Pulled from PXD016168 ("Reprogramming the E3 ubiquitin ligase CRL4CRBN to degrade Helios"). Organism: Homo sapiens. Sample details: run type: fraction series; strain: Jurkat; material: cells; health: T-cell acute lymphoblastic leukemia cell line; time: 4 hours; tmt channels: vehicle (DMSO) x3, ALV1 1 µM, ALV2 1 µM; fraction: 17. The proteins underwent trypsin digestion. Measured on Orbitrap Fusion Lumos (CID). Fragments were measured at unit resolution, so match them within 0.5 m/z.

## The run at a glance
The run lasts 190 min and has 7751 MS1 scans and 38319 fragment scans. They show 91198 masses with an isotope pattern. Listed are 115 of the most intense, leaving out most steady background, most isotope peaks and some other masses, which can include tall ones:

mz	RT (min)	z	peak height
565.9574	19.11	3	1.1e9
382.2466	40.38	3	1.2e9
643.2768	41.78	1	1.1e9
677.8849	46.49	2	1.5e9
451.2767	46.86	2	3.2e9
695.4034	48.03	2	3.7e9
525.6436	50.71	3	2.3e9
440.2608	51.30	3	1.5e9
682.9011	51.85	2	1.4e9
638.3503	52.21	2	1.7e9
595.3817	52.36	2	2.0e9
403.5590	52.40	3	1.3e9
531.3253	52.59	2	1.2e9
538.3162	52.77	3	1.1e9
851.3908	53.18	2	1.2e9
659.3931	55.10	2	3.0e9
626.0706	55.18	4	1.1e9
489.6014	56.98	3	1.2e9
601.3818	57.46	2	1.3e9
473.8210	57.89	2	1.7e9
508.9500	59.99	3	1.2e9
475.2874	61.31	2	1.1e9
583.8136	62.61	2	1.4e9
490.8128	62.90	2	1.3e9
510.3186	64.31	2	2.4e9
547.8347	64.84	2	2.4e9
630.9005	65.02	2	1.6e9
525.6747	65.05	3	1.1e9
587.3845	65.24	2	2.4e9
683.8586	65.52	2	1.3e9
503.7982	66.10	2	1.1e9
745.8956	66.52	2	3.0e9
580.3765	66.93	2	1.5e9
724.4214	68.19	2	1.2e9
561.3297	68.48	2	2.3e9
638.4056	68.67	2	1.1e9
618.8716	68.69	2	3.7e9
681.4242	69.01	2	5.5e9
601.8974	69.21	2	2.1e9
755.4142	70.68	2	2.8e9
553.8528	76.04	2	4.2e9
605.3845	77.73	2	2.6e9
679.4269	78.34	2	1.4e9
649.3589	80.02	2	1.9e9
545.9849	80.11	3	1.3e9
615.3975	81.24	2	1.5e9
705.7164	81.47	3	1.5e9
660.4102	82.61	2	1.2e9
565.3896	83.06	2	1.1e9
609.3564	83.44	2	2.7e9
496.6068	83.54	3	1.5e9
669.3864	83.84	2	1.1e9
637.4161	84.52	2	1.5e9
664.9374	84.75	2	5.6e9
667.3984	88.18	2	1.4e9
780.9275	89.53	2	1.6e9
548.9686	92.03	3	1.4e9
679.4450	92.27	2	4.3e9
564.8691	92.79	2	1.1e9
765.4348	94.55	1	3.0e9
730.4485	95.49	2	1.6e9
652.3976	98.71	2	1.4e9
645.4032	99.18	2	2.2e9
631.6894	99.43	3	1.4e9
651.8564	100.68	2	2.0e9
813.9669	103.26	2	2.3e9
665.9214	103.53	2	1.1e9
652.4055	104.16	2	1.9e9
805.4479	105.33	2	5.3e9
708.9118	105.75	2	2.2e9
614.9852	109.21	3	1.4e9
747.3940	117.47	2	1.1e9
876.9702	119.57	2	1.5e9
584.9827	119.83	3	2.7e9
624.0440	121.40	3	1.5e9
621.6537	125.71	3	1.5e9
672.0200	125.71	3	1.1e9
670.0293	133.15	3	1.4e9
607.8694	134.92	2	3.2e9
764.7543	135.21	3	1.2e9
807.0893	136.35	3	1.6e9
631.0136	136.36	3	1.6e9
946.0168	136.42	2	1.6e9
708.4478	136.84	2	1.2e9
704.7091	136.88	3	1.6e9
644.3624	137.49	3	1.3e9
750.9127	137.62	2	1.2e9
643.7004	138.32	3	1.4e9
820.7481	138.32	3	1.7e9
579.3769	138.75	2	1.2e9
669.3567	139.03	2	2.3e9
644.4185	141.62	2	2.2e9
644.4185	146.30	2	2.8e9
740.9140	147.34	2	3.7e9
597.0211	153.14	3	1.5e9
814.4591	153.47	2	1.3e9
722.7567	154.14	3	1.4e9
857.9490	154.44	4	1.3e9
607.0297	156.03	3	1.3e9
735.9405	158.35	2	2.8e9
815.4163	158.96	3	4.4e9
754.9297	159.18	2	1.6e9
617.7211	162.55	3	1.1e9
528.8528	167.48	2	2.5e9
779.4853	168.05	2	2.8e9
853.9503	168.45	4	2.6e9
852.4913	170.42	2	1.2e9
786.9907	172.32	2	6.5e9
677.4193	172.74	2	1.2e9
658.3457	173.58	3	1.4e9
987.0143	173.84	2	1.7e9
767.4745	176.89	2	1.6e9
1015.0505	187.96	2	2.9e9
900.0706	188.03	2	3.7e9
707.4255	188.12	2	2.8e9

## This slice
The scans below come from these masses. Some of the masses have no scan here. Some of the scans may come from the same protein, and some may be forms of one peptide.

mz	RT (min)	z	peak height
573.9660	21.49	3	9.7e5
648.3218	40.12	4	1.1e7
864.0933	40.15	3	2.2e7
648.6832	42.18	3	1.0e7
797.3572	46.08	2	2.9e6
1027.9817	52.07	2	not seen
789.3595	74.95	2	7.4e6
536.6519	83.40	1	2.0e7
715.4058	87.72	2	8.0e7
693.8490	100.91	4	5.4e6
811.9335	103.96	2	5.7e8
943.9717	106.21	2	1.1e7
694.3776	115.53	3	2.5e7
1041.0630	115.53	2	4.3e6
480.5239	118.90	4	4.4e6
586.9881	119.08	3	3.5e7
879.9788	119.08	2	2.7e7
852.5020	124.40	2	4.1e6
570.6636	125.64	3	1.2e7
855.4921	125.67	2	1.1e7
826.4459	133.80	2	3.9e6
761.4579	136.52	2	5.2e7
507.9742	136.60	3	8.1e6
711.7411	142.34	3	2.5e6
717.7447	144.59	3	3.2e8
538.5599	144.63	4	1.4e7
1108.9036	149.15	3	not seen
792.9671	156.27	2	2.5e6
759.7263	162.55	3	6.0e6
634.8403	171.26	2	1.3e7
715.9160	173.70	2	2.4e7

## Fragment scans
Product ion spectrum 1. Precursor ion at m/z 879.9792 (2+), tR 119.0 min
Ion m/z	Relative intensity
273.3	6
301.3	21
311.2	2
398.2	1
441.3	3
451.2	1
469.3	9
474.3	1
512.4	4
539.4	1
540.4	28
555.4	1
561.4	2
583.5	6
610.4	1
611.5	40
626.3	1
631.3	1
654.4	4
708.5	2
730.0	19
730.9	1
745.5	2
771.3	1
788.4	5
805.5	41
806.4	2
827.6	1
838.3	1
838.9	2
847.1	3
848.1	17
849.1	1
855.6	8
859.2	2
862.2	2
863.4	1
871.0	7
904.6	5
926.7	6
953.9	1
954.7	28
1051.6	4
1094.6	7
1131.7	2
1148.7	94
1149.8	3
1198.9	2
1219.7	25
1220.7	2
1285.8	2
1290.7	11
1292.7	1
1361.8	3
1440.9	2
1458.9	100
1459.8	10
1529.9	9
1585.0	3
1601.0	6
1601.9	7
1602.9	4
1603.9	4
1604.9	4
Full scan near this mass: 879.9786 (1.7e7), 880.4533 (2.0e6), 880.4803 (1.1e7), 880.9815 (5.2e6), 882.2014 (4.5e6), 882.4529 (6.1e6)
Candidate peptides:
1. [TMT6plex]-APAAAPFVPFSGGGQR (confidence 0.99)
From: Tether containing UBX domain for GLUT4 (ASPSCR1, Q9BZE9)
Peak assignments: a1 = 273.3 | b1 = 301.3 | a3 = 441.3 | b3 = 469.3 | a4 = 512.4 | b4 = 540.4 | y6 = 561.4 | a5 = 583.5 | b5 = 611.5 | y15++ = 730.0 | y8-NH3 = 788.4 | y8 = 805.5 | y8 M+1 = 806.4 | b7 = 855.6 | precursor-H2O++ = 871.0 | y9 = 904.6 | a8 = 926.7 | b8 = 954.7 | y11 = 1148.7 | y11 M+1 = 1149.8 | y12 = 1219.7 | y12 M+1 = 1220.7 | b11 = 1285.8 | y13 = 1290.7 | y14 = 1361.8 | y15-H2O = 1440.9 | y15 = 1458.9 | y15 M+1 = 1459.8 | b15 = 1585.0

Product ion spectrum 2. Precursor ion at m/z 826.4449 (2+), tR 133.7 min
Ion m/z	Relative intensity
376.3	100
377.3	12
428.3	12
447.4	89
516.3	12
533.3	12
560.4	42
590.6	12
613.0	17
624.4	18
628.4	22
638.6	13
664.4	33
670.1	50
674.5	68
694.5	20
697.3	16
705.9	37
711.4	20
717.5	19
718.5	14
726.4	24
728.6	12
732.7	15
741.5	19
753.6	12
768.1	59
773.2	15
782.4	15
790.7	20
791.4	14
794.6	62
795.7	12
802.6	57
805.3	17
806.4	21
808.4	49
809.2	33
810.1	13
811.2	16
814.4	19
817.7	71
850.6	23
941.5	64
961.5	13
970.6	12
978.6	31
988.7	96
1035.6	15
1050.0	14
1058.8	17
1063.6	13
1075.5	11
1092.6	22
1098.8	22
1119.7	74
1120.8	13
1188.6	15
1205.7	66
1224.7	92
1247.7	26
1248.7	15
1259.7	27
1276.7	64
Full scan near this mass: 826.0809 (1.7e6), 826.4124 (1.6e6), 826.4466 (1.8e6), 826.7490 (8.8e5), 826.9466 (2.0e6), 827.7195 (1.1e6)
Candidate peptides:
1. AVAYQMWQNLAK[TMT6plex] (confidence 0.99)
From: Marginal zone B- and B1-cell-specific protein (MZB1, Q8WU39)
Peak assignments: y1 = 376.3 | y2 = 447.4 | b5-NH3 = 516.3 | b5 = 533.3 | y3 or y7++ = 560.4 | y8++ = 624.4 | b6 = 664.4 | y4 = 674.5 | y9++ = 705.9 | y10++ = 741.5 | y5 = 802.6 | precursor-H2O++ = 817.7 | b7 = 850.6 | b8-NH3 = 961.5 | b8 = 978.6 | y6 = 988.7 | b9-NH3 = 1075.5 | b9 = 1092.6 | y7 = 1119.7 | y7 M+1 = 1120.8 | b10-NH3 = 1188.6 | b10 = 1205.7 | y8 = 1247.7 | y8 M+1 = 1248.7 | b11-NH3 = 1259.7 | b11 = 1276.7

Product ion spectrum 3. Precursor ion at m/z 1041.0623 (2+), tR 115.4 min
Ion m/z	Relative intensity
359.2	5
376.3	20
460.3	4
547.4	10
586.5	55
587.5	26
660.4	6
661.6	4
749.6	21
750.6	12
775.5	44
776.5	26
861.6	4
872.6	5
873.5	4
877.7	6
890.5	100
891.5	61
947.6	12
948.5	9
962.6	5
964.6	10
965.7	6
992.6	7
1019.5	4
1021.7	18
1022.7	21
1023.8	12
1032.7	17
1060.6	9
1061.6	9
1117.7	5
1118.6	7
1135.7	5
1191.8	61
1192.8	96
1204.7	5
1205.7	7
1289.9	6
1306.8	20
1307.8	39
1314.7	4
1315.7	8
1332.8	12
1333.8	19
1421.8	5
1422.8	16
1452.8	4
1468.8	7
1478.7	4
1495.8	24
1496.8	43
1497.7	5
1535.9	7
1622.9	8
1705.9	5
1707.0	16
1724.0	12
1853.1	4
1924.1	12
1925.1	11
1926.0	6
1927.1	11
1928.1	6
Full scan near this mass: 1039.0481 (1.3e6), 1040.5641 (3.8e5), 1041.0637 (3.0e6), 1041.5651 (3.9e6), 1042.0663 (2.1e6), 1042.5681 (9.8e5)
Candidate peptides:
1. [TMT6plex]-ETSIDDGLGSQYPLK[TMT6plex] (confidence 0.99)
From: Nuclear factor of activated T-cells, cytoplasmic 3 (NFATC3, Q12968)
Peak assignments: b1 = 359.2 | y1 = 376.3 | b2 = 460.3 | b3 = 547.4 | y3 = 586.5 | y3 M+1 = 587.5 | b4 = 660.4 | y4 = 749.6 | y4 M+1 = 750.6 | b5 = 775.5 | b5 M+1 = 776.5 | b6-H2O = 872.6 | y5 = 877.7 | b6 = 890.5 | b6 M+1 = 891.5 | b7 = 947.6 | b7 M+1 = 948.5 | y6 = 964.6 | y6 M+1 = 965.7 | y7 = 1021.7 | b8 = 1060.6 | y9 = 1191.8 | b10 = 1204.7 | y10-NH3 = 1289.9 | y10 = 1306.8 | b11-H2O = 1314.7 | b11-NH3 = 1315.7 | b11 = 1332.8 | y11 = 1421.8 | b12-NH3 = 1478.7 | b12 = 1495.8 | b14 = 1705.9

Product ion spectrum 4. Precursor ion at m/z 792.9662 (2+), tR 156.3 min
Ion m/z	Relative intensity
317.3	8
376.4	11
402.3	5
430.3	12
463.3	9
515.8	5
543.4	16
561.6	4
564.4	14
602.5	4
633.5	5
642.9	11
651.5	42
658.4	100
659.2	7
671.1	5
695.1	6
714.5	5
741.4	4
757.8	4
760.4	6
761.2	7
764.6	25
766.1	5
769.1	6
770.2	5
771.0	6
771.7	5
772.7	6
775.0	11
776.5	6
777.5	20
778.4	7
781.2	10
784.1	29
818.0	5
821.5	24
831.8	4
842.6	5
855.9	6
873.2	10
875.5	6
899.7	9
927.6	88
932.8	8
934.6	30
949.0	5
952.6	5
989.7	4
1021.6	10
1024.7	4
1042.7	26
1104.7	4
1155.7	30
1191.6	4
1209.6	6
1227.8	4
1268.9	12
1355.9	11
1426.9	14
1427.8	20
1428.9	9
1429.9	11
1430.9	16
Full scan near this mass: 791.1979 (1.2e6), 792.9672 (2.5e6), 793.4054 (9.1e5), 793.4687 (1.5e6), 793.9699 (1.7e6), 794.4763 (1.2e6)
Candidate peptides:
1. [TMT6plex]-SILDYISTSK[TMT6plex] (confidence 0.99)
From: COP9 signalosome complex subunit 2 (COPS2, P61201)
Peak assignments: b1 = 317.3 | y1 = 376.4 | b2 = 430.3 | y2 = 463.3 | b3 = 543.4 | y3 = 564.4 | y4-H2O = 633.5 | y4 = 651.5 | b4 = 658.4 | y5 = 764.6 | precursor-H2O++ = 784.1 | b5 = 821.5 | y6 = 927.6 | b6 = 934.6 | b7 = 1021.6 | y7-H2O = 1024.7 | y7 = 1042.7 | b8-H2O = 1104.7 | y8 = 1155.7 | b9-H2O = 1191.6 | b9 = 1209.6 | y9 = 1268.9

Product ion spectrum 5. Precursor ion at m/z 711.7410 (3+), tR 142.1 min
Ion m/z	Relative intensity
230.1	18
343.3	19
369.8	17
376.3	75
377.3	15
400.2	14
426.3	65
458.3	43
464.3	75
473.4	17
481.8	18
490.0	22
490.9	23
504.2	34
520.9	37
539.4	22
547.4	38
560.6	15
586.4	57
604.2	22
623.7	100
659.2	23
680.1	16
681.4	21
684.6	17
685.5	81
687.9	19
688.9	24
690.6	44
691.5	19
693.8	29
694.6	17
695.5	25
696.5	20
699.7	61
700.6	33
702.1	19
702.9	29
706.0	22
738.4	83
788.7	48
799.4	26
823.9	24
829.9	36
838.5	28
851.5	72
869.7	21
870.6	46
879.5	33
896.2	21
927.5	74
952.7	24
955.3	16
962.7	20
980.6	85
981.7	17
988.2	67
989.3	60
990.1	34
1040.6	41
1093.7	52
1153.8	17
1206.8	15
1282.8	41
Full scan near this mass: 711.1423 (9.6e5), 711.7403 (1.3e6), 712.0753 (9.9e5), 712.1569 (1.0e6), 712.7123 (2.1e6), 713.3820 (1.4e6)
Candidate peptides:
1. [TMT6plex]-IDQVNQLLELD[Dehydrated]HQK[TMT6plex] (confidence 0.75)
From: COP9 signalosome complex subunit 2 (COPS2, P61201), if the peptide is right
Peak assignments: b1 = 343.3 | y4++ = 369.8 | y1 = 376.3 | y1 M+1 = 377.3 | b5++ = 400.2 | y5++ = 426.3 | b2 = 458.3 | y6++ = 490.9 | y2 = 504.2 | b7++ = 520.9 | y7++ = 547.4 | b3 = 586.4 | y8++ = 604.2 | b4 = 685.5 | precursor-H2O+++ = 706.0 | y4 = 738.4 | b5 = 799.4 | y12++ = 838.5 | y5 = 851.5 | b13-H2O++ = 870.6 | b13++ = 879.5 | y13++ = 896.2 | b6 = 927.5 | y6-H2O = 962.7 | y6 = 980.6 | y6 M+1 = 981.7 | b7 = 1040.6 | y7 = 1093.7 | b8 = 1153.8 | y8 = 1206.8 | b9 = 1282.8

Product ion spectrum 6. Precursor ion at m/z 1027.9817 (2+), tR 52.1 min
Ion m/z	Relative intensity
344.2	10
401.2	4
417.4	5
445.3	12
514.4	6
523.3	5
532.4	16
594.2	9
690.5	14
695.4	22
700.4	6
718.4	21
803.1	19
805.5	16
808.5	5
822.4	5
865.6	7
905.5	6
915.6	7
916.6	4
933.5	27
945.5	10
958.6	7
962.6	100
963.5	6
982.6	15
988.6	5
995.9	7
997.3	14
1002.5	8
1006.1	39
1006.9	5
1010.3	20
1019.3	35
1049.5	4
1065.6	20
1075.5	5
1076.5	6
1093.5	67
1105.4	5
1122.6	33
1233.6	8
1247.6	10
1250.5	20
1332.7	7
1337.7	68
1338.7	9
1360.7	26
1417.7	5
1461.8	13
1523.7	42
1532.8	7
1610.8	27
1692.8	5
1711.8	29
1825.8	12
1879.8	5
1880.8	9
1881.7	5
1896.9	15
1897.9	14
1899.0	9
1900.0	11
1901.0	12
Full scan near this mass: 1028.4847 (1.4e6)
Candidate peptides:
1. [TMT6plex]-NTSWSQC[Carbamidomethyl]PGLTAC[Carbamidomethyl]STR (confidence 0.99)
From: Isoform 2 of Elongin-B (ELOB, Q15370-2)
Peak assignments: b1 = 344.2 | a2 = 417.4 | b2 = 445.3 | b3-H2O = 514.4 | y4 = 523.3 | b3 = 532.4 | y5 = 594.2 | a4 = 690.5 | y6 = 695.4 | b4-H2O = 700.4 | b4 = 718.4 | b5 = 805.5 | y7 = 808.5 | y8 = 865.6 | a6 = 905.5 | b6-H2O = 915.6 | b6 = 933.5 | y9-NH3 = 945.5 | y9 = 962.6 | y9 M+1 = 963.5 | precursor-H2O++ = 1019.3 | a7 = 1065.6 | b7-H2O = 1075.5 | b7-NH3 = 1076.5 | b7 = 1093.5 | y10 = 1122.6 | y11-NH3 = 1233.6 | b9 = 1247.6 | y11 = 1250.5 | a10 = 1332.7 | y12 = 1337.7 | y12 M+1 = 1338.7 | b10 = 1360.7 | b11 = 1461.8 | y13 = 1523.7 | b12 = 1532.8 | y14 = 1610.8 | b13 = 1692.8 | y15 = 1711.8

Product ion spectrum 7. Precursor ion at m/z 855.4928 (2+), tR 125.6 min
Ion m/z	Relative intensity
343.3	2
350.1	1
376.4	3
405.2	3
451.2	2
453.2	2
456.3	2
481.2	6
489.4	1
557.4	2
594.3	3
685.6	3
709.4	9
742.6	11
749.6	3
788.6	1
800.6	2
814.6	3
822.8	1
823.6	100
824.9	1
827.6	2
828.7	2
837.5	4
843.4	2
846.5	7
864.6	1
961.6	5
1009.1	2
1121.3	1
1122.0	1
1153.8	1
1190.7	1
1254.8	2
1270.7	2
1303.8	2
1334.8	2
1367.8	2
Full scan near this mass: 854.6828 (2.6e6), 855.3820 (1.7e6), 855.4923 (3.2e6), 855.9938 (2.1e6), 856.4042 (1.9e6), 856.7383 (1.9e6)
Candidate peptides:
1. [TMT6plex]-ILTSSDDM[Oxidation]LIK[TMT6plex] (confidence 0.99)
From: Coatomer subunit beta' (COPB2, P35606)
Peak assignments: b1 = 343.3 | y1 = 376.4 | b3 = 557.4 | y4 = 749.6 | b10 = 1334.8 | y10 = 1367.8

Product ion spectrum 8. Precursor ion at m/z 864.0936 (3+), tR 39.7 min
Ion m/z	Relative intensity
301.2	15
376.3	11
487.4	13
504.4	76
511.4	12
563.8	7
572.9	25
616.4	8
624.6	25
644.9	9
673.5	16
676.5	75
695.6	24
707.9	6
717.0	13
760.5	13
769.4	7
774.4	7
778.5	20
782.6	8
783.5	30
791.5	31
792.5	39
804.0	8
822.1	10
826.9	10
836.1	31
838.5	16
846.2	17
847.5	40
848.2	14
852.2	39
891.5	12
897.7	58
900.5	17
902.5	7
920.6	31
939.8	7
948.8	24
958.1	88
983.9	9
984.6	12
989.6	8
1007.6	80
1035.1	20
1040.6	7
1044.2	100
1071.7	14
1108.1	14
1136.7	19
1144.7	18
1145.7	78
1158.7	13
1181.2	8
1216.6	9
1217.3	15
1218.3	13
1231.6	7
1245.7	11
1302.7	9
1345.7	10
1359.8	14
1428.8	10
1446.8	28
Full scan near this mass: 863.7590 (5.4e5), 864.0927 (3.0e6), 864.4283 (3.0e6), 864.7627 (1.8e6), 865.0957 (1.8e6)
Candidate peptides:
1. [TMT6plex]-APLLASDSSSSGGSHSEDGDQK[TMT6plex] (confidence 0.99)
From: Serine/threonine-protein phosphatase 6 regulatory subunit 2 (PPP6R2, O75170)
Peak assignments: b1 = 301.2 | y1 = 376.3 | y2-NH3 = 487.4 | y2 = 504.4 | b3 = 511.4 | y8++ = 572.9 | y9++ = 616.4 | b4 = 624.6 | y10++ = 644.9 | y11++ = 673.5 | y4 = 676.5 | b5 = 695.6 | y12-H2O++ = 707.9 | y12++ = 717.0 | y13++ = 760.5 | y5-NH3 = 774.4 | b6 = 782.6 | b15-H2O++ = 783.5 | y5 = 791.5 | b15++ = 792.5 | y14++ = 804.0 | b16++ = 836.1 | y15-H2O++ = 838.5 | y15++ = 847.5 | b17-H2O++ = 891.5 | b7 = 897.7 | b17++ = 900.5 | y6-H2O = 902.5 | y6 = 920.6 | y17++ = 948.8 | b18++ = 958.1 | y18++ = 983.9 | y7-H2O = 989.6 | y7 = 1007.6 | b20-H2O++ = 1035.1 | y19++ = 1040.6 | b20++ = 1044.2 | b9 = 1071.7 | b21++ = 1108.1 | y21-H2O++ = 1136.7 | y8 = 1144.7 | y21++ = 1145.7 | b10 = 1158.7 | y9 = 1231.6 | b11 = 1245.7 | b12 = 1302.7 | y11 = 1345.7 | b13 = 1359.8 | b14 = 1446.8

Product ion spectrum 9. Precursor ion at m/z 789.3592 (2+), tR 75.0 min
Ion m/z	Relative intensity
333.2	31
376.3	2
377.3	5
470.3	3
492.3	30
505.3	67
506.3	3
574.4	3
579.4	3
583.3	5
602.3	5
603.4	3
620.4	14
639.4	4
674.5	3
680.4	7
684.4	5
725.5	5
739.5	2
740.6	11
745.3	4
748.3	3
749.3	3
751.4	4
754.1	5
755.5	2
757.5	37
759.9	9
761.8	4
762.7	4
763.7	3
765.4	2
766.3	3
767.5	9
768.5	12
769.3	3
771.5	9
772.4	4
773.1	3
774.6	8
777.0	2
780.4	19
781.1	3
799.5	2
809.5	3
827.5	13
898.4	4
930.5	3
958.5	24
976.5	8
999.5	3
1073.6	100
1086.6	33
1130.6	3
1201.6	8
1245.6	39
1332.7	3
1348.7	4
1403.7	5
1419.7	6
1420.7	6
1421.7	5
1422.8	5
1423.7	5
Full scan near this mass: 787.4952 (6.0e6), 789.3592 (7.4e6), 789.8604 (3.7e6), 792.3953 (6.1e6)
Candidate peptides:
1. [TMT6plex]-FDSTFMN[Deamidated]GDSAR (confidence 0.99)
From: Zinc finger protein 592 (ZNF592, Q92610)
Peak assignments: y3 = 333.2 | y7++ = 376.3 | b1 = 377.3 | b2 = 492.3 | y5 = 505.3 | y5 M+1 = 506.3 | b3 = 579.4 | y6-H2O = 602.3 | y6 = 620.4 | b4 = 680.4 | y7 = 751.4 | precursor-H2O++ = 780.4 | a5 = 799.5 | b5-H2O = 809.5 | b5 = 827.5 | y8 = 898.4 | a6 = 930.5 | b6 = 958.5 | y9 = 999.5 | b7 = 1073.6 | y10 = 1086.6 | b8 = 1130.6 | y11 = 1201.6 | b9 = 1245.6 | b10 = 1332.7 | b11 = 1403.7

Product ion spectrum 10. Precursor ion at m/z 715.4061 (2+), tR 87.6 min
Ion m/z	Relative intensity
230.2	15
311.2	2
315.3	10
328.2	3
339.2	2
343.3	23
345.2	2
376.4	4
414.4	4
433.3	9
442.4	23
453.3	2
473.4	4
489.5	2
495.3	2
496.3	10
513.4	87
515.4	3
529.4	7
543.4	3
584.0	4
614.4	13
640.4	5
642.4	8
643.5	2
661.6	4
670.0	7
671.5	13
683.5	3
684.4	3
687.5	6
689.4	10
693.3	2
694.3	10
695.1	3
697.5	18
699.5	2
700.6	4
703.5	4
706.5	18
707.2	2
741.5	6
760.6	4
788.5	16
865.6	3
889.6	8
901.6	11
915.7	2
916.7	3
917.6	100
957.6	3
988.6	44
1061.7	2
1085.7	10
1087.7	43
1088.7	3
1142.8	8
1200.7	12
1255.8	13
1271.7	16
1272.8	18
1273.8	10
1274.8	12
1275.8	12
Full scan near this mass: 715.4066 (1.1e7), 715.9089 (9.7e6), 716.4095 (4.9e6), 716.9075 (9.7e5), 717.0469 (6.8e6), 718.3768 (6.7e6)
Candidate peptides:
1. [TMT6plex]-LVSC[Carbamidomethyl]VEPAGLR (confidence 0.99)
From: Serine/threonine-protein phosphatase 6 regulatory subunit 2 (PPP6R2, O75170)
Peak assignments: a1 = 315.3 | y3-NH3 = 328.2 | b1 = 343.3 | y3 = 345.2 | a2 = 414.4 | b2 = 442.4 | y5-NH3 = 496.3 | y5 = 513.4 | b3 = 529.4 | y6 = 642.4 | y6 M+1 = 643.5 | b4-H2O = 671.5 | b4 = 689.4 | precursor-H2O++ = 706.5 | y7 = 741.5 | a5 = 760.6 | b5 = 788.5 | a6 = 889.6 | y8 = 901.6 | b6 = 917.6 | y9 = 988.6 | b8 = 1085.7 | y10 = 1087.7 | y10 M+1 = 1088.7 | b9 = 1142.8 | b10 = 1255.8

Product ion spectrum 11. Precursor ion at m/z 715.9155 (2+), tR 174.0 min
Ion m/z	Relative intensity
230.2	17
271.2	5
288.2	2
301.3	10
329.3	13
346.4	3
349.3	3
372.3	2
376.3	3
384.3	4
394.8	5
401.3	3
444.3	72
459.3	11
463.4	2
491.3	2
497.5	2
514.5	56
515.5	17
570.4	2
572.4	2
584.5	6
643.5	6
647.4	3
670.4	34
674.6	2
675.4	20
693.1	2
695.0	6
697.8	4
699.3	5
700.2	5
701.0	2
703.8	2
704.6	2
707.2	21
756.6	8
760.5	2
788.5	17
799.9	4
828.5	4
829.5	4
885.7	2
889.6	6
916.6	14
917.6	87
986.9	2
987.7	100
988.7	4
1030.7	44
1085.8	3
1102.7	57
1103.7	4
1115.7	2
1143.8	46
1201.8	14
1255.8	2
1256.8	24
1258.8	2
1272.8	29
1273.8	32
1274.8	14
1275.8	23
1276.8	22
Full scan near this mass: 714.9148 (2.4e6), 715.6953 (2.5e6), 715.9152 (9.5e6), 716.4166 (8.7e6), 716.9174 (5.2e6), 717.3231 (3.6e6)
Candidate peptides:
1. [TMT6plex]-VDAC[Carbamidomethyl]LELLIR (confidence 0.99)
From: Coatomer subunit beta' (COPB2, P35606)
Peak assignments: y2-NH3 = 271.2 | a1 = 301.3 | b1 = 329.3 | y3-NH3 = 384.3 | y3 = 401.3 | b2 = 444.3 | y7++ = 459.3 | y4 = 514.5 | y5 = 643.5 | a4 = 647.4 | b4 = 675.4 | precursor-H2O++ = 707.2 | y6 = 756.6 | b5 = 788.5 | a6 = 889.6 | y7 = 916.6 | b6 = 917.6 | y8 = 987.7 | y8 M+1 = 988.7 | b7 = 1030.7 | y9-NH3 = 1085.8 | y9 = 1102.7 | y9 M+1 = 1103.7 | b8 = 1143.8 | b9 = 1256.8

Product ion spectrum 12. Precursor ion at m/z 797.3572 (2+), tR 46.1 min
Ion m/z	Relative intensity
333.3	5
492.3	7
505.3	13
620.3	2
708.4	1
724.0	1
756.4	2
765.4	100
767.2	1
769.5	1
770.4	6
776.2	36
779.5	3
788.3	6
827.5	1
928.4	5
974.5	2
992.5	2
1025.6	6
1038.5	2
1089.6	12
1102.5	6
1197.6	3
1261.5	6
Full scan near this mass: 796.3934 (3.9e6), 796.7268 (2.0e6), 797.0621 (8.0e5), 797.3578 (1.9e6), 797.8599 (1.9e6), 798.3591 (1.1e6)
Relative to scan 9, this peptide measures about 16.00 Da heavier. The peaks in common include that scan's b2, b5, y3, y5 and y6. Shifted by that mass: scan 9's b6 to 974.5, b7 to 1089.6, b9 to 1261.5, y10 to 1102.5.
Candidate peptides:
1. [TMT6plex]-FDSTFM[Oxidation]N[Deamidated]GDSAR (confidence 0.90)
From: Zinc finger protein 592 (ZNF592, Q92610)
Peak assignments: y3 = 333.3 | b2 = 492.3 | y5 = 505.3 | y6 = 620.3 | precursor-H2O++ = 788.3 | b5 = 827.5 | b6 = 974.5 | b7 = 1089.6 | y10 = 1102.5 | b9 = 1261.5

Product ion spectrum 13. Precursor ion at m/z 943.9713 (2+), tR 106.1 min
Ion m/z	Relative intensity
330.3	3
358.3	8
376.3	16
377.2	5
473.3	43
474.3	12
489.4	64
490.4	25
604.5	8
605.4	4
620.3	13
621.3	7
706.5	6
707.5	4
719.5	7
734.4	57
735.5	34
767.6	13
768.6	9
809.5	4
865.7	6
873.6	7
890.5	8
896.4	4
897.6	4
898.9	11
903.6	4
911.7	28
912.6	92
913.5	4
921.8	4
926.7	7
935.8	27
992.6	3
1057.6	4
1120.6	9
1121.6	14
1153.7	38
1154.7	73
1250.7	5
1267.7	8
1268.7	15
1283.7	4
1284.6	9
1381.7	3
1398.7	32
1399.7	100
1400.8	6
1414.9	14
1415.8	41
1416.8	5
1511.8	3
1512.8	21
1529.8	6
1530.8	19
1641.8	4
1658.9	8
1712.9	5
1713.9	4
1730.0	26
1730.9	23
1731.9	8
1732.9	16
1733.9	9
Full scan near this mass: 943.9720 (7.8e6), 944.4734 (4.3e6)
Candidate peptides:
1. [TMT6plex]-QDFNPC[Carbamidomethyl]EYDLK[TMT6plex] (confidence 0.99)
From: Tether containing UBX domain for GLUT4 (ASPSCR1, Q9BZE9)
Peak assignments: a1 = 330.3 | b1 = 358.3 | y1 = 376.3 | y1 M+1 = 377.2 | b2 = 473.3 | b2 M+1 = 474.3 | y2 = 489.4 | y2 M+1 = 490.4 | y3 = 604.5 | y3 M+1 = 605.4 | b3 = 620.3 | b3 M+1 = 621.3 | a4 = 706.5 | b4 = 734.4 | b4 M+1 = 735.5 | y4 = 767.6 | y5 = 896.4 | b7 = 1120.6 | y7 = 1153.7 | y8-NH3 = 1250.7 | y8 = 1267.7 | b8 = 1283.7 | b9-NH3 = 1381.7 | b9 = 1398.7 | y9 = 1414.9 | y10-NH3 = 1512.8 | y10 = 1529.8

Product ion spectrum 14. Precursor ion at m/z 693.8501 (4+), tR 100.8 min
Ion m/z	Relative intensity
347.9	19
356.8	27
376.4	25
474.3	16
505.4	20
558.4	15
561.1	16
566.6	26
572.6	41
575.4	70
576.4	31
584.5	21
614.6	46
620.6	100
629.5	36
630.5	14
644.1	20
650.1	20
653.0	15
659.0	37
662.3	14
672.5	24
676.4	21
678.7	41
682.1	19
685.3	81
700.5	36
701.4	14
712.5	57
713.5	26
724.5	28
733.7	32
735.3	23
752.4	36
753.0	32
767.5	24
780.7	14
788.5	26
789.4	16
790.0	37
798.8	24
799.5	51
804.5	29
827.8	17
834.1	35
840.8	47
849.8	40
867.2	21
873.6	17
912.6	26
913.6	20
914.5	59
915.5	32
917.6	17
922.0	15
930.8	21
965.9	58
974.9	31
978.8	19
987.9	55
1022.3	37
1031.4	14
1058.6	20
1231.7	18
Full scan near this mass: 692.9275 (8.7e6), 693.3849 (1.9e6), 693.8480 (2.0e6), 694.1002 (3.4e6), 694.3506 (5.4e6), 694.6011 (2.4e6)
Candidate peptides:
1. [TMT6plex]-VWNAVDSGHC[Carbamidomethyl]LQTYSLHTEAVR (confidence 0.99)
From: WD repeat-containing protein 25 (WDR25, Q64LD2)
Peak assignments: y6++ = 356.8 | y4 = 474.3 | y5-NH3 = 558.4 | y14+++ = 572.6 | y5 = 575.4 | y5 M+1 = 576.4 | y16+++ = 620.6 | b3 = 629.5 | b3 M+1 = 630.5 | y11++ = 653.0 | y17+++ = 659.0 | b4 = 700.5 | b4 M+1 = 701.4 | y6 = 712.5 | y6 M+1 = 713.5 | b17+++ = 733.7 | b11++ = 735.3 | b18+++ = 767.5 | b12++ = 798.8 | b5 = 799.5 | b20+++ = 834.1 | b13++ = 849.8 | b21+++ = 867.2 | y8 = 912.6 | b6 = 914.5 | b6 M+1 = 915.5 | b15++ = 974.9 | y17++ = 987.9 | b8 = 1058.6

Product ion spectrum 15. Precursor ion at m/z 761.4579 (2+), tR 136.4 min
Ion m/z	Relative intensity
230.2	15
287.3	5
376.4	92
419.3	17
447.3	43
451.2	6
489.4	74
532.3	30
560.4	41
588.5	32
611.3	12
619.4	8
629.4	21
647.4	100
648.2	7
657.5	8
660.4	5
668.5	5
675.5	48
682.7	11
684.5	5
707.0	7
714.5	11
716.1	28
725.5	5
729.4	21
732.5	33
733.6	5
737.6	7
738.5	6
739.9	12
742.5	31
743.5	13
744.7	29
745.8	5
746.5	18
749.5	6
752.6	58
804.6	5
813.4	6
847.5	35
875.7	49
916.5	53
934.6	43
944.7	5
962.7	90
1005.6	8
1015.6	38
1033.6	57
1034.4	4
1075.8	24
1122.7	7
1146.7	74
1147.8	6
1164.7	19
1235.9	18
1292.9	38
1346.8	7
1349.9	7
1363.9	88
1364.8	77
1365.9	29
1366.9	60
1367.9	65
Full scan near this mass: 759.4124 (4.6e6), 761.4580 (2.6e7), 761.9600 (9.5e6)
Candidate peptides:
1. [TMT6plex]-GC[Carbamidomethyl]LSISSVLK[TMT6plex] (confidence 0.99)
From: Centrosomal protein of 78 kDa (CEP78, Q5JTW2)
Peak assignments: b1 = 287.3 | y1 = 376.4 | a2 = 419.3 | b2 = 447.3 | y2 = 489.4 | a3 = 532.3 | b3 = 560.4 | y3 = 588.5 | a4 = 619.4 | b4-H2O = 629.4 | b4 = 647.4 | b4 M+1 = 648.2 | y4-H2O = 657.5 | y4 = 675.5 | b5-H2O = 742.5 | b5-H2O M+1 = 743.5 | precursor-H2O++ = 752.6 | b6 = 847.5 | y6 = 875.7 | b7-H2O = 916.5 | b7 = 934.6 | y7-H2O = 944.7 | y7 = 962.7 | a8 = 1005.6 | b8-H2O = 1015.6 | b8 = 1033.6 | y8 = 1075.8 | b9 = 1146.7 | b9 M+1 = 1147.8 | y9 = 1235.9

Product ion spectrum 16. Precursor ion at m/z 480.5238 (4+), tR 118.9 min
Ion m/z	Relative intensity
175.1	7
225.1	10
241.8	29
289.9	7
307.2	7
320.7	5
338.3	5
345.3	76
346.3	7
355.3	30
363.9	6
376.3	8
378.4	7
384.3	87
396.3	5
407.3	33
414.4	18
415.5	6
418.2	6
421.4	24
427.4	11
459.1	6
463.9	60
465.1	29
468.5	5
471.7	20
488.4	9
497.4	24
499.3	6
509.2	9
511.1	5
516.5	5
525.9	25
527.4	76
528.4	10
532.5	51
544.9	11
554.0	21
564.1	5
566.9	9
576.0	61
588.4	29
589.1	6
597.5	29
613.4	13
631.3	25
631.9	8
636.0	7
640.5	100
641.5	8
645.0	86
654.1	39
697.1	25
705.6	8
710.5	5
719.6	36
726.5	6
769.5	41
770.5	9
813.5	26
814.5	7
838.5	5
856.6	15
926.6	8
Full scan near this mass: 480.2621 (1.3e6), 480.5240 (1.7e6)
Candidate peptides:
1. [TMT6plex]-PSLLESHISLMHGIR (confidence 0.99)
From: Zinc finger protein 592 (ZNF592, Q92610)
Peak assignments: y1 = 175.1 | y4++ = 241.8 | y5++ = 307.2 | y3 = 345.3 | y6++ = 363.9 | y10+++ = 384.3 | b2-H2O = 396.3 | y7++ = 407.3 | b2 = 414.4 | b2 M+1 = 415.5 | y11+++ = 427.4 | y8++ = 463.9 | b7-H2O++ = 488.4 | b7++ = 497.4 | a3 = 499.3 | b12+++ or y14-H2O+++ = 525.9 | b3 = 527.4 | b3 M+1 = 528.4 | y9++ = 532.5 | b8-H2O++ or b13+++ = 544.9 | b8++ = 554.0 | y10-H2O++ = 566.9 | y10++ = 576.0 | b9-H2O++ = 588.4 | b9++ = 597.5 | y5 = 613.4 | b4 or y11++ = 640.5 | b10-H2O++ = 645.0 | b10++ = 654.1 | y12++ = 697.1 | b11-H2O++ = 710.5 | b11++ = 719.6 | y6 = 726.5 | b5 = 769.5 | b5 M+1 = 770.5 | y7 = 813.5 | y7 M+1 = 814.5 | b6-H2O = 838.5 | b6 = 856.6 | y8 = 926.6

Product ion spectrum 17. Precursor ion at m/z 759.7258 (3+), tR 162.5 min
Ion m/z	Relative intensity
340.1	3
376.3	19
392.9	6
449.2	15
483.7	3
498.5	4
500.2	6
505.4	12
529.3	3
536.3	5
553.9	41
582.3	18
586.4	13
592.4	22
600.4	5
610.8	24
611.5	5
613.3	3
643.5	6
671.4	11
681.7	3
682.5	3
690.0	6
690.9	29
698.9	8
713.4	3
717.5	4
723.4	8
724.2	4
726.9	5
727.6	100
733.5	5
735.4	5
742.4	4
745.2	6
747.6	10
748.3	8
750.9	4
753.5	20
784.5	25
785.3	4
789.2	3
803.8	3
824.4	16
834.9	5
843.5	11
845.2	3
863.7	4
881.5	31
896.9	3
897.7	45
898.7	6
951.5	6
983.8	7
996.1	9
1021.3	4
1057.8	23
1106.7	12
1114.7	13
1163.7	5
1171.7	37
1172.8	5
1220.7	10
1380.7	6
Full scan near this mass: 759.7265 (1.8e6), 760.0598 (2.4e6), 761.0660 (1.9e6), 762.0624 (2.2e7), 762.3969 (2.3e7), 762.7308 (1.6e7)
Candidate peptides: unknown

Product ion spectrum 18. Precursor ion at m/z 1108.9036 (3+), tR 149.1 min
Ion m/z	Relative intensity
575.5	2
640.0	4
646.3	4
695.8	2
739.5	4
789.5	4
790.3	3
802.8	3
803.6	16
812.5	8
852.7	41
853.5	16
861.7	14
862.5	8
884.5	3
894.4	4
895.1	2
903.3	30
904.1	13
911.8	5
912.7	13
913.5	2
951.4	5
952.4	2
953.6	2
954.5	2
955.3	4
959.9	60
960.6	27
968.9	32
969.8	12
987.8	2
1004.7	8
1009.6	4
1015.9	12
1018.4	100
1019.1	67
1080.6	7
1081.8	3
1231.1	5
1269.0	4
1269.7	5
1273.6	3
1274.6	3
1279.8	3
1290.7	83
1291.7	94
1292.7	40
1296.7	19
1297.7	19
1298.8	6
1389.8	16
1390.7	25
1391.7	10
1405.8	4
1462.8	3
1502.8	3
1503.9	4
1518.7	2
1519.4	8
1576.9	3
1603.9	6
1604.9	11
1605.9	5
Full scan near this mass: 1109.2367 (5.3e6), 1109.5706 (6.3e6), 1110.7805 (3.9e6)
Candidate peptides:
1. [TMT6plex]-HTEQLLESEPQTVTLVPEQFSNANIDR (confidence 0.90)
From: Poly(ADP-ribose) glycohydrolase (PARG, Q86W56)
Peak assignments: y7 = 789.5 | y14++ = 802.8 | b13++ = 861.7 | b6 = 951.4 | b6 M+1 = 952.4 | b15-H2O++ = 959.9 | b15++ = 968.9 | b16++ = 1018.4 | b7 = 1080.6 | b7 M+1 = 1081.8 | y11-NH3 = 1273.6 | b9-NH3 = 1279.8 | y11 = 1290.7 | y23-H2O++ = 1291.7 | b9 = 1296.7 | b9 M+1 = 1297.7 | y12 = 1389.8 | y13 = 1502.8 | b11-H2O = 1503.9 | y14 = 1603.9 | b12-H2O = 1604.9

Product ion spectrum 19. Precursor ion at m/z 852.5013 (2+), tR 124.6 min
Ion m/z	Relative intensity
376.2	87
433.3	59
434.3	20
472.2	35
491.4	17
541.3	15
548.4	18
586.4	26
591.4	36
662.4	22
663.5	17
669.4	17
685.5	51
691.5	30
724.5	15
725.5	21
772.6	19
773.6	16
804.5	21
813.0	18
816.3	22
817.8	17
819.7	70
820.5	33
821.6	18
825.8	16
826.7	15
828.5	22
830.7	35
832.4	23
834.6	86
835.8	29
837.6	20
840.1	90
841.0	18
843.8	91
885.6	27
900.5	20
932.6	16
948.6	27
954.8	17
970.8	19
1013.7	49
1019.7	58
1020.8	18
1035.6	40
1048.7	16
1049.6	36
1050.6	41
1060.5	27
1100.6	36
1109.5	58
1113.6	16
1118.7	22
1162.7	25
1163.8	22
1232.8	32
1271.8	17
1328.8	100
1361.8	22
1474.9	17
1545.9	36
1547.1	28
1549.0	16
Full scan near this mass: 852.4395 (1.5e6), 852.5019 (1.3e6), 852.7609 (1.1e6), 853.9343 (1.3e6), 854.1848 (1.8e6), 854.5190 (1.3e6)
Candidate peptides:
1. [TMT6plex]-LENVSQLSLDK[TMT6plex] (confidence 0.99)
From: Poly(ADP-ribose) glycohydrolase (PARG, Q86W56)
Peak assignments: y1 = 376.2 | y2 = 491.4 | b3 = 586.4 | b4 = 685.5 | y4 = 691.5 | b5 = 772.6 | y5 = 804.5 | precursor-H2O++ = 843.8 | b6 = 900.5 | y6 = 932.6 | b7 = 1013.7 | y7 = 1019.7 | y7 M+1 = 1020.8 | b8 = 1100.6 | y8 = 1118.7 | y9 = 1232.8 | b10 = 1328.8 | y10 = 1361.8

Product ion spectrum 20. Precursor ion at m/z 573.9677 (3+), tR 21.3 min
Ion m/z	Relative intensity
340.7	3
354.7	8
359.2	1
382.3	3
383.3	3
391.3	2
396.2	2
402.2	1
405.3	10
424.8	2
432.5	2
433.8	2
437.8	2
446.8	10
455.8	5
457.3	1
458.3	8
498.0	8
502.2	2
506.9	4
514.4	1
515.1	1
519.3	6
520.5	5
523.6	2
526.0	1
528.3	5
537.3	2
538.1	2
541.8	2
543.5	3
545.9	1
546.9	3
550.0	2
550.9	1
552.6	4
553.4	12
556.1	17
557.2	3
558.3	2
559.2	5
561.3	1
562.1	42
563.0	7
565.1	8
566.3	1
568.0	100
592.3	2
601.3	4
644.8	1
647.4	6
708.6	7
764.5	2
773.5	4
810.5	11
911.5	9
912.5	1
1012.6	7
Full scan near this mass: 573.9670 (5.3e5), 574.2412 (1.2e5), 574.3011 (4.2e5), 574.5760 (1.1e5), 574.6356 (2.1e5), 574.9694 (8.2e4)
Candidate peptides:
1. [TMT6plex]-EVLHTTYQSQER (confidence 0.99)
From: Nuclear prelamin A recognition factor (NARF, Q9UHQ1)
Peak assignments: b4++ = 354.7 | b5++ = 405.3 | b6-H2O++ = 446.8 | b6++ = 455.8 | b2 = 458.3 | y8-H2O++ = 498.0 | y8++ = 506.9 | y4 = 519.3 | a3 = 543.5 | b3-H2O = 553.4 | precursor-H2O+++ = 568.0 | b8++ = 601.3 | y5 = 647.4 | b4 = 708.6 | b11++ = 773.5 | y6 = 810.5 | y7 = 911.5 | y7 M+1 = 912.5 | y8 = 1012.6

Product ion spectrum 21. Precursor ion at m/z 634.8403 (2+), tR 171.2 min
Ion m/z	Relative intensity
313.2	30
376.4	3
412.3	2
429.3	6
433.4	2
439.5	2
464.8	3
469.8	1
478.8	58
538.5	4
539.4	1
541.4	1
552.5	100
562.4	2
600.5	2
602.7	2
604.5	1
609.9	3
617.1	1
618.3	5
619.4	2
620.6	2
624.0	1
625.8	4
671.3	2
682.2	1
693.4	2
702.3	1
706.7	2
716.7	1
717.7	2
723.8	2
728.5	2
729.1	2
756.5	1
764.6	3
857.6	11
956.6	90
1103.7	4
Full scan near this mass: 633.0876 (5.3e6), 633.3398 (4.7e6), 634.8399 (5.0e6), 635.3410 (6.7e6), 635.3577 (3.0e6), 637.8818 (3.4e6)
Candidate peptides:
1. [TMT6plex]-LQEQEVFF (confidence 0.99)
From: STE20-like serine/threonine-protein kinase (SLK, Q9H2G2)
Peak assignments: y2 = 313.2 | y3 = 412.3 | precursor-H2O++ = 625.8 | b4 = 728.5 | b5 = 857.6 | b6 = 956.6 | b7 = 1103.7

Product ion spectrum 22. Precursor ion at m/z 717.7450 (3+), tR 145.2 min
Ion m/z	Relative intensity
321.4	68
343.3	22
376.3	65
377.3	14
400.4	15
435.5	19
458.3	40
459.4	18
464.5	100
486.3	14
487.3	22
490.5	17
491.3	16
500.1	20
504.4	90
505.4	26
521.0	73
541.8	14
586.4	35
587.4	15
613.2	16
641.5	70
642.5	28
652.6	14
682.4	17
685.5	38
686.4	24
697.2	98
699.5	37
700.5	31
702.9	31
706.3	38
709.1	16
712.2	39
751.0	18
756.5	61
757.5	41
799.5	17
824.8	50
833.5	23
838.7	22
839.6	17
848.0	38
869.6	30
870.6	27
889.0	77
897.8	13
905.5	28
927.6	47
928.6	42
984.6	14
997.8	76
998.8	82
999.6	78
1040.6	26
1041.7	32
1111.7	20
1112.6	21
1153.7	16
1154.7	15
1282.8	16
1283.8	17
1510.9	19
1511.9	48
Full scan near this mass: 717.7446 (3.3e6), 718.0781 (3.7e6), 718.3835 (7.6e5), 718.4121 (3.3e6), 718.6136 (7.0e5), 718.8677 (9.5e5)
Candidate peptides:
1. [TMT6plex]-IDQVNQLLELDHQK[TMT6plex] (confidence 0.99)
From: COP9 signalosome complex subunit 2 (COPS2, P61201)
Peak assignments: y3++ = 321.4 | b1 = 343.3 | y1 = 376.3 | y1 M+1 = 377.3 | b5++ = 400.4 | y5++ = 435.5 | b2 = 458.3 | y2-H2O = 486.3 | y2-NH3 = 487.3 | y6++ = 500.1 | y2 = 504.4 | y2 M+1 = 505.4 | b7++ = 521.0 | b3 = 586.4 | b3 M+1 = 587.4 | y8++ = 613.2 | y3 = 641.5 | y3 M+1 = 642.5 | b4 = 685.5 | y4 = 756.5 | b5 = 799.5 | b12++ = 824.8 | y12-H2O++ = 838.7 | y5 = 869.6 | b6 = 927.6 | y6 = 998.8 | b7 = 1040.6 | y7 = 1111.7 | b8 = 1153.7 | b8 M+1 = 1154.7 | b9 = 1282.8 | b11 = 1510.9

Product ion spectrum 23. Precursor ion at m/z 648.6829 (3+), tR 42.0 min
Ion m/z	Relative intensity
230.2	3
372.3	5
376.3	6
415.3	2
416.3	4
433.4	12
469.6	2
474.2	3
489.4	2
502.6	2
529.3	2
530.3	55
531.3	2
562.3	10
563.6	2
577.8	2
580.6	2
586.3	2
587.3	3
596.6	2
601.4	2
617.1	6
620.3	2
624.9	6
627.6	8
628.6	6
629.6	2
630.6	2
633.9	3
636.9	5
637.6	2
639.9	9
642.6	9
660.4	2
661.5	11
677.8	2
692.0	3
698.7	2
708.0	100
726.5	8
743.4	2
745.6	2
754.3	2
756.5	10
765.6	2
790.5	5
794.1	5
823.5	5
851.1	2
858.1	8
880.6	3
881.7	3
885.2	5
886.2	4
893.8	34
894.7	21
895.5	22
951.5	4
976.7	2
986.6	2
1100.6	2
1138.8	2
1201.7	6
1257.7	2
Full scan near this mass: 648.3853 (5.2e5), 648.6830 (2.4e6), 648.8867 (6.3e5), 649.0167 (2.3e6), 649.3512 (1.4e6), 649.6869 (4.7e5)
Candidate peptides:
1. [TMT6plex]-GQDGRPQWEVEGK[TMT6plex] (confidence 0.99)
From: Nuclear factor of activated T-cells, cytoplasmic 3 (NFATC3, Q12968)
Peak assignments: b5++ = 372.3 | y1 = 376.3 | y2-NH3 = 416.3 | y2 = 433.4 | b3 = 530.3 | b3 M+1 = 531.3 | y3 = 562.3 | b8++ = 577.8 | b4 = 587.3 | y8++ = 601.4 | b9++ = 642.6 | y4 = 661.5 | b10++ = 692.0 | y10++ = 708.0 | b5-NH3 = 726.5 | b5 = 743.4 | b11++ or y11-H2O++ = 756.5 | y5 = 790.5 | b6-NH3 = 823.5 | b7-NH3 = 951.5 | y6 = 976.7 | y8 = 1201.7

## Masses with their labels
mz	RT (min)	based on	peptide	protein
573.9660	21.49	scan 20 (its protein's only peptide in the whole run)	[TMT6plex]-EVLHTTYQSQER	NARF (rests on one peptide)
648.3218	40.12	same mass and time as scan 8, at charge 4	[TMT6plex]-APLLASDSSSSGGSHSEDGDQK[TMT6plex]	PPP6R2
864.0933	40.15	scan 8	[TMT6plex]-APLLASDSSSSGGSHSEDGDQK[TMT6plex]	PPP6R2
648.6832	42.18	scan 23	[TMT6plex]-GQDGRPQWEVEGK[TMT6plex]	NFATC3
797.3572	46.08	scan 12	[TMT6plex]-FDSTFM[Oxidation]N[Deamidated]GDSAR	ZNF592
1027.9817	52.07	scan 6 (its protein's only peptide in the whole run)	[TMT6plex]-NTSWSQC[Carbamidomethyl]PGLTAC[Carbamidomethyl]STR	ELOB (rests on one peptide)
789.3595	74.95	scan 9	[TMT6plex]-FDSTFMN[Deamidated]GDSAR	ZNF592
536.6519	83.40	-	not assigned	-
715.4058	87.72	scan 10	[TMT6plex]-LVSC[Carbamidomethyl]VEPAGLR	PPP6R2
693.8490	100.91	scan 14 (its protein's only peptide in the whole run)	[TMT6plex]-VWNAVDSGHC[Carbamidomethyl]LQTYSLHTEAVR	WDR25 (rests on one peptide)
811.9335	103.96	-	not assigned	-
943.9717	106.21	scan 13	[TMT6plex]-QDFNPC[Carbamidomethyl]EYDLK[TMT6plex]	ASPSCR1
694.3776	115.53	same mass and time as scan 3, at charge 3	[TMT6plex]-ETSIDDGLGSQYPLK[TMT6plex]	NFATC3
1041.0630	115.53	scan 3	[TMT6plex]-ETSIDDGLGSQYPLK[TMT6plex]	NFATC3
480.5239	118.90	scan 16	[TMT6plex]-PSLLESHISLMHGIR	ZNF592
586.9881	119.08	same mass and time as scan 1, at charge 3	[TMT6plex]-APAAAPFVPFSGGGQR	ASPSCR1
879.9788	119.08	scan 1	[TMT6plex]-APAAAPFVPFSGGGQR	ASPSCR1
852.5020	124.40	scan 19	[TMT6plex]-LENVSQLSLDK[TMT6plex]	PARG
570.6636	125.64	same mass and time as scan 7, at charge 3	[TMT6plex]-ILTSSDDM[Oxidation]LIK[TMT6plex]	COPB2
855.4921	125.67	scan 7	[TMT6plex]-ILTSSDDM[Oxidation]LIK[TMT6plex]	COPB2
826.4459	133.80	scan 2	AVAYQMWQNLAK[TMT6plex]	MZB1
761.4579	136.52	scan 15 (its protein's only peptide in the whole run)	[TMT6plex]-GC[Carbamidomethyl]LSISSVLK[TMT6plex]	CEP78 (rests on one peptide)
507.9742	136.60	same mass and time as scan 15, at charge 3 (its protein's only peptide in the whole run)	[TMT6plex]-GC[Carbamidomethyl]LSISSVLK[TMT6plex]	CEP78 (rests on one peptide)
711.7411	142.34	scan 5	[TMT6plex]-IDQVNQLLELD[Dehydrated]HQK[TMT6plex] (uncertain)	COPS2, if the peptide is right
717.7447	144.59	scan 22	[TMT6plex]-IDQVNQLLELDHQK[TMT6plex]	COPS2
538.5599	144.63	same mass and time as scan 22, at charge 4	[TMT6plex]-IDQVNQLLELDHQK[TMT6plex]	COPS2
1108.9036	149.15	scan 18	[TMT6plex]-HTEQLLESEPQTVTLVPEQFSNANIDR	PARG
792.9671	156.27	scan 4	[TMT6plex]-SILDYISTSK[TMT6plex]	COPS2
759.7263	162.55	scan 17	not assigned	-
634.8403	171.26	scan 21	[TMT6plex]-LQEQEVFF	SLK
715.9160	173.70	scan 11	[TMT6plex]-VDAC[Carbamidomethyl]LELLIR	COPB2

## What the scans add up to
- Scans 1 and 13: 2 peptides of Tether containing UBX domain for GLUT4 (ASPSCR1, Q9BZE9). These scans cover residues 43-53 and 236-251 of its 553 residues.
- Scans 3 and 23: 2 peptides of Nuclear factor of activated T-cells, cytoplasmic 3 (NFATC3, Q12968). These scans cover residues 370-384 and 637-649 of its 1075 residues.
- Scans 4 and 22: 2 peptides of COP9 signalosome complex subunit 2 (COPS2, P61201). These scans cover residues 114-123 and 402-415 of its 443 residues. Scan 5 may belong here too.
- Scans 7 and 11: 2 peptides of Coatomer subunit beta' (COPB2, P35606). These scans cover residues 114-124 and 738-747 of its 906 residues.
- Scans 8 and 10: 2 peptides of Serine/threonine-protein phosphatase 6 regulatory subunit 2 (PPP6R2, O75170). These scans cover residues 169-179 and 815-836 of its 966 residues.
- Scans 9, 12 and 16: 2 peptides of Zinc finger protein 592 (ZNF592, Q92610). These scans cover residues 110-121 and 1058-1072 of its 1267 residues.
- Scans 18 and 19: 2 peptides of Poly(ADP-ribose) glycohydrolase (PARG, Q86W56). These scans cover residues 126-136 and 163-189 of its 976 residues.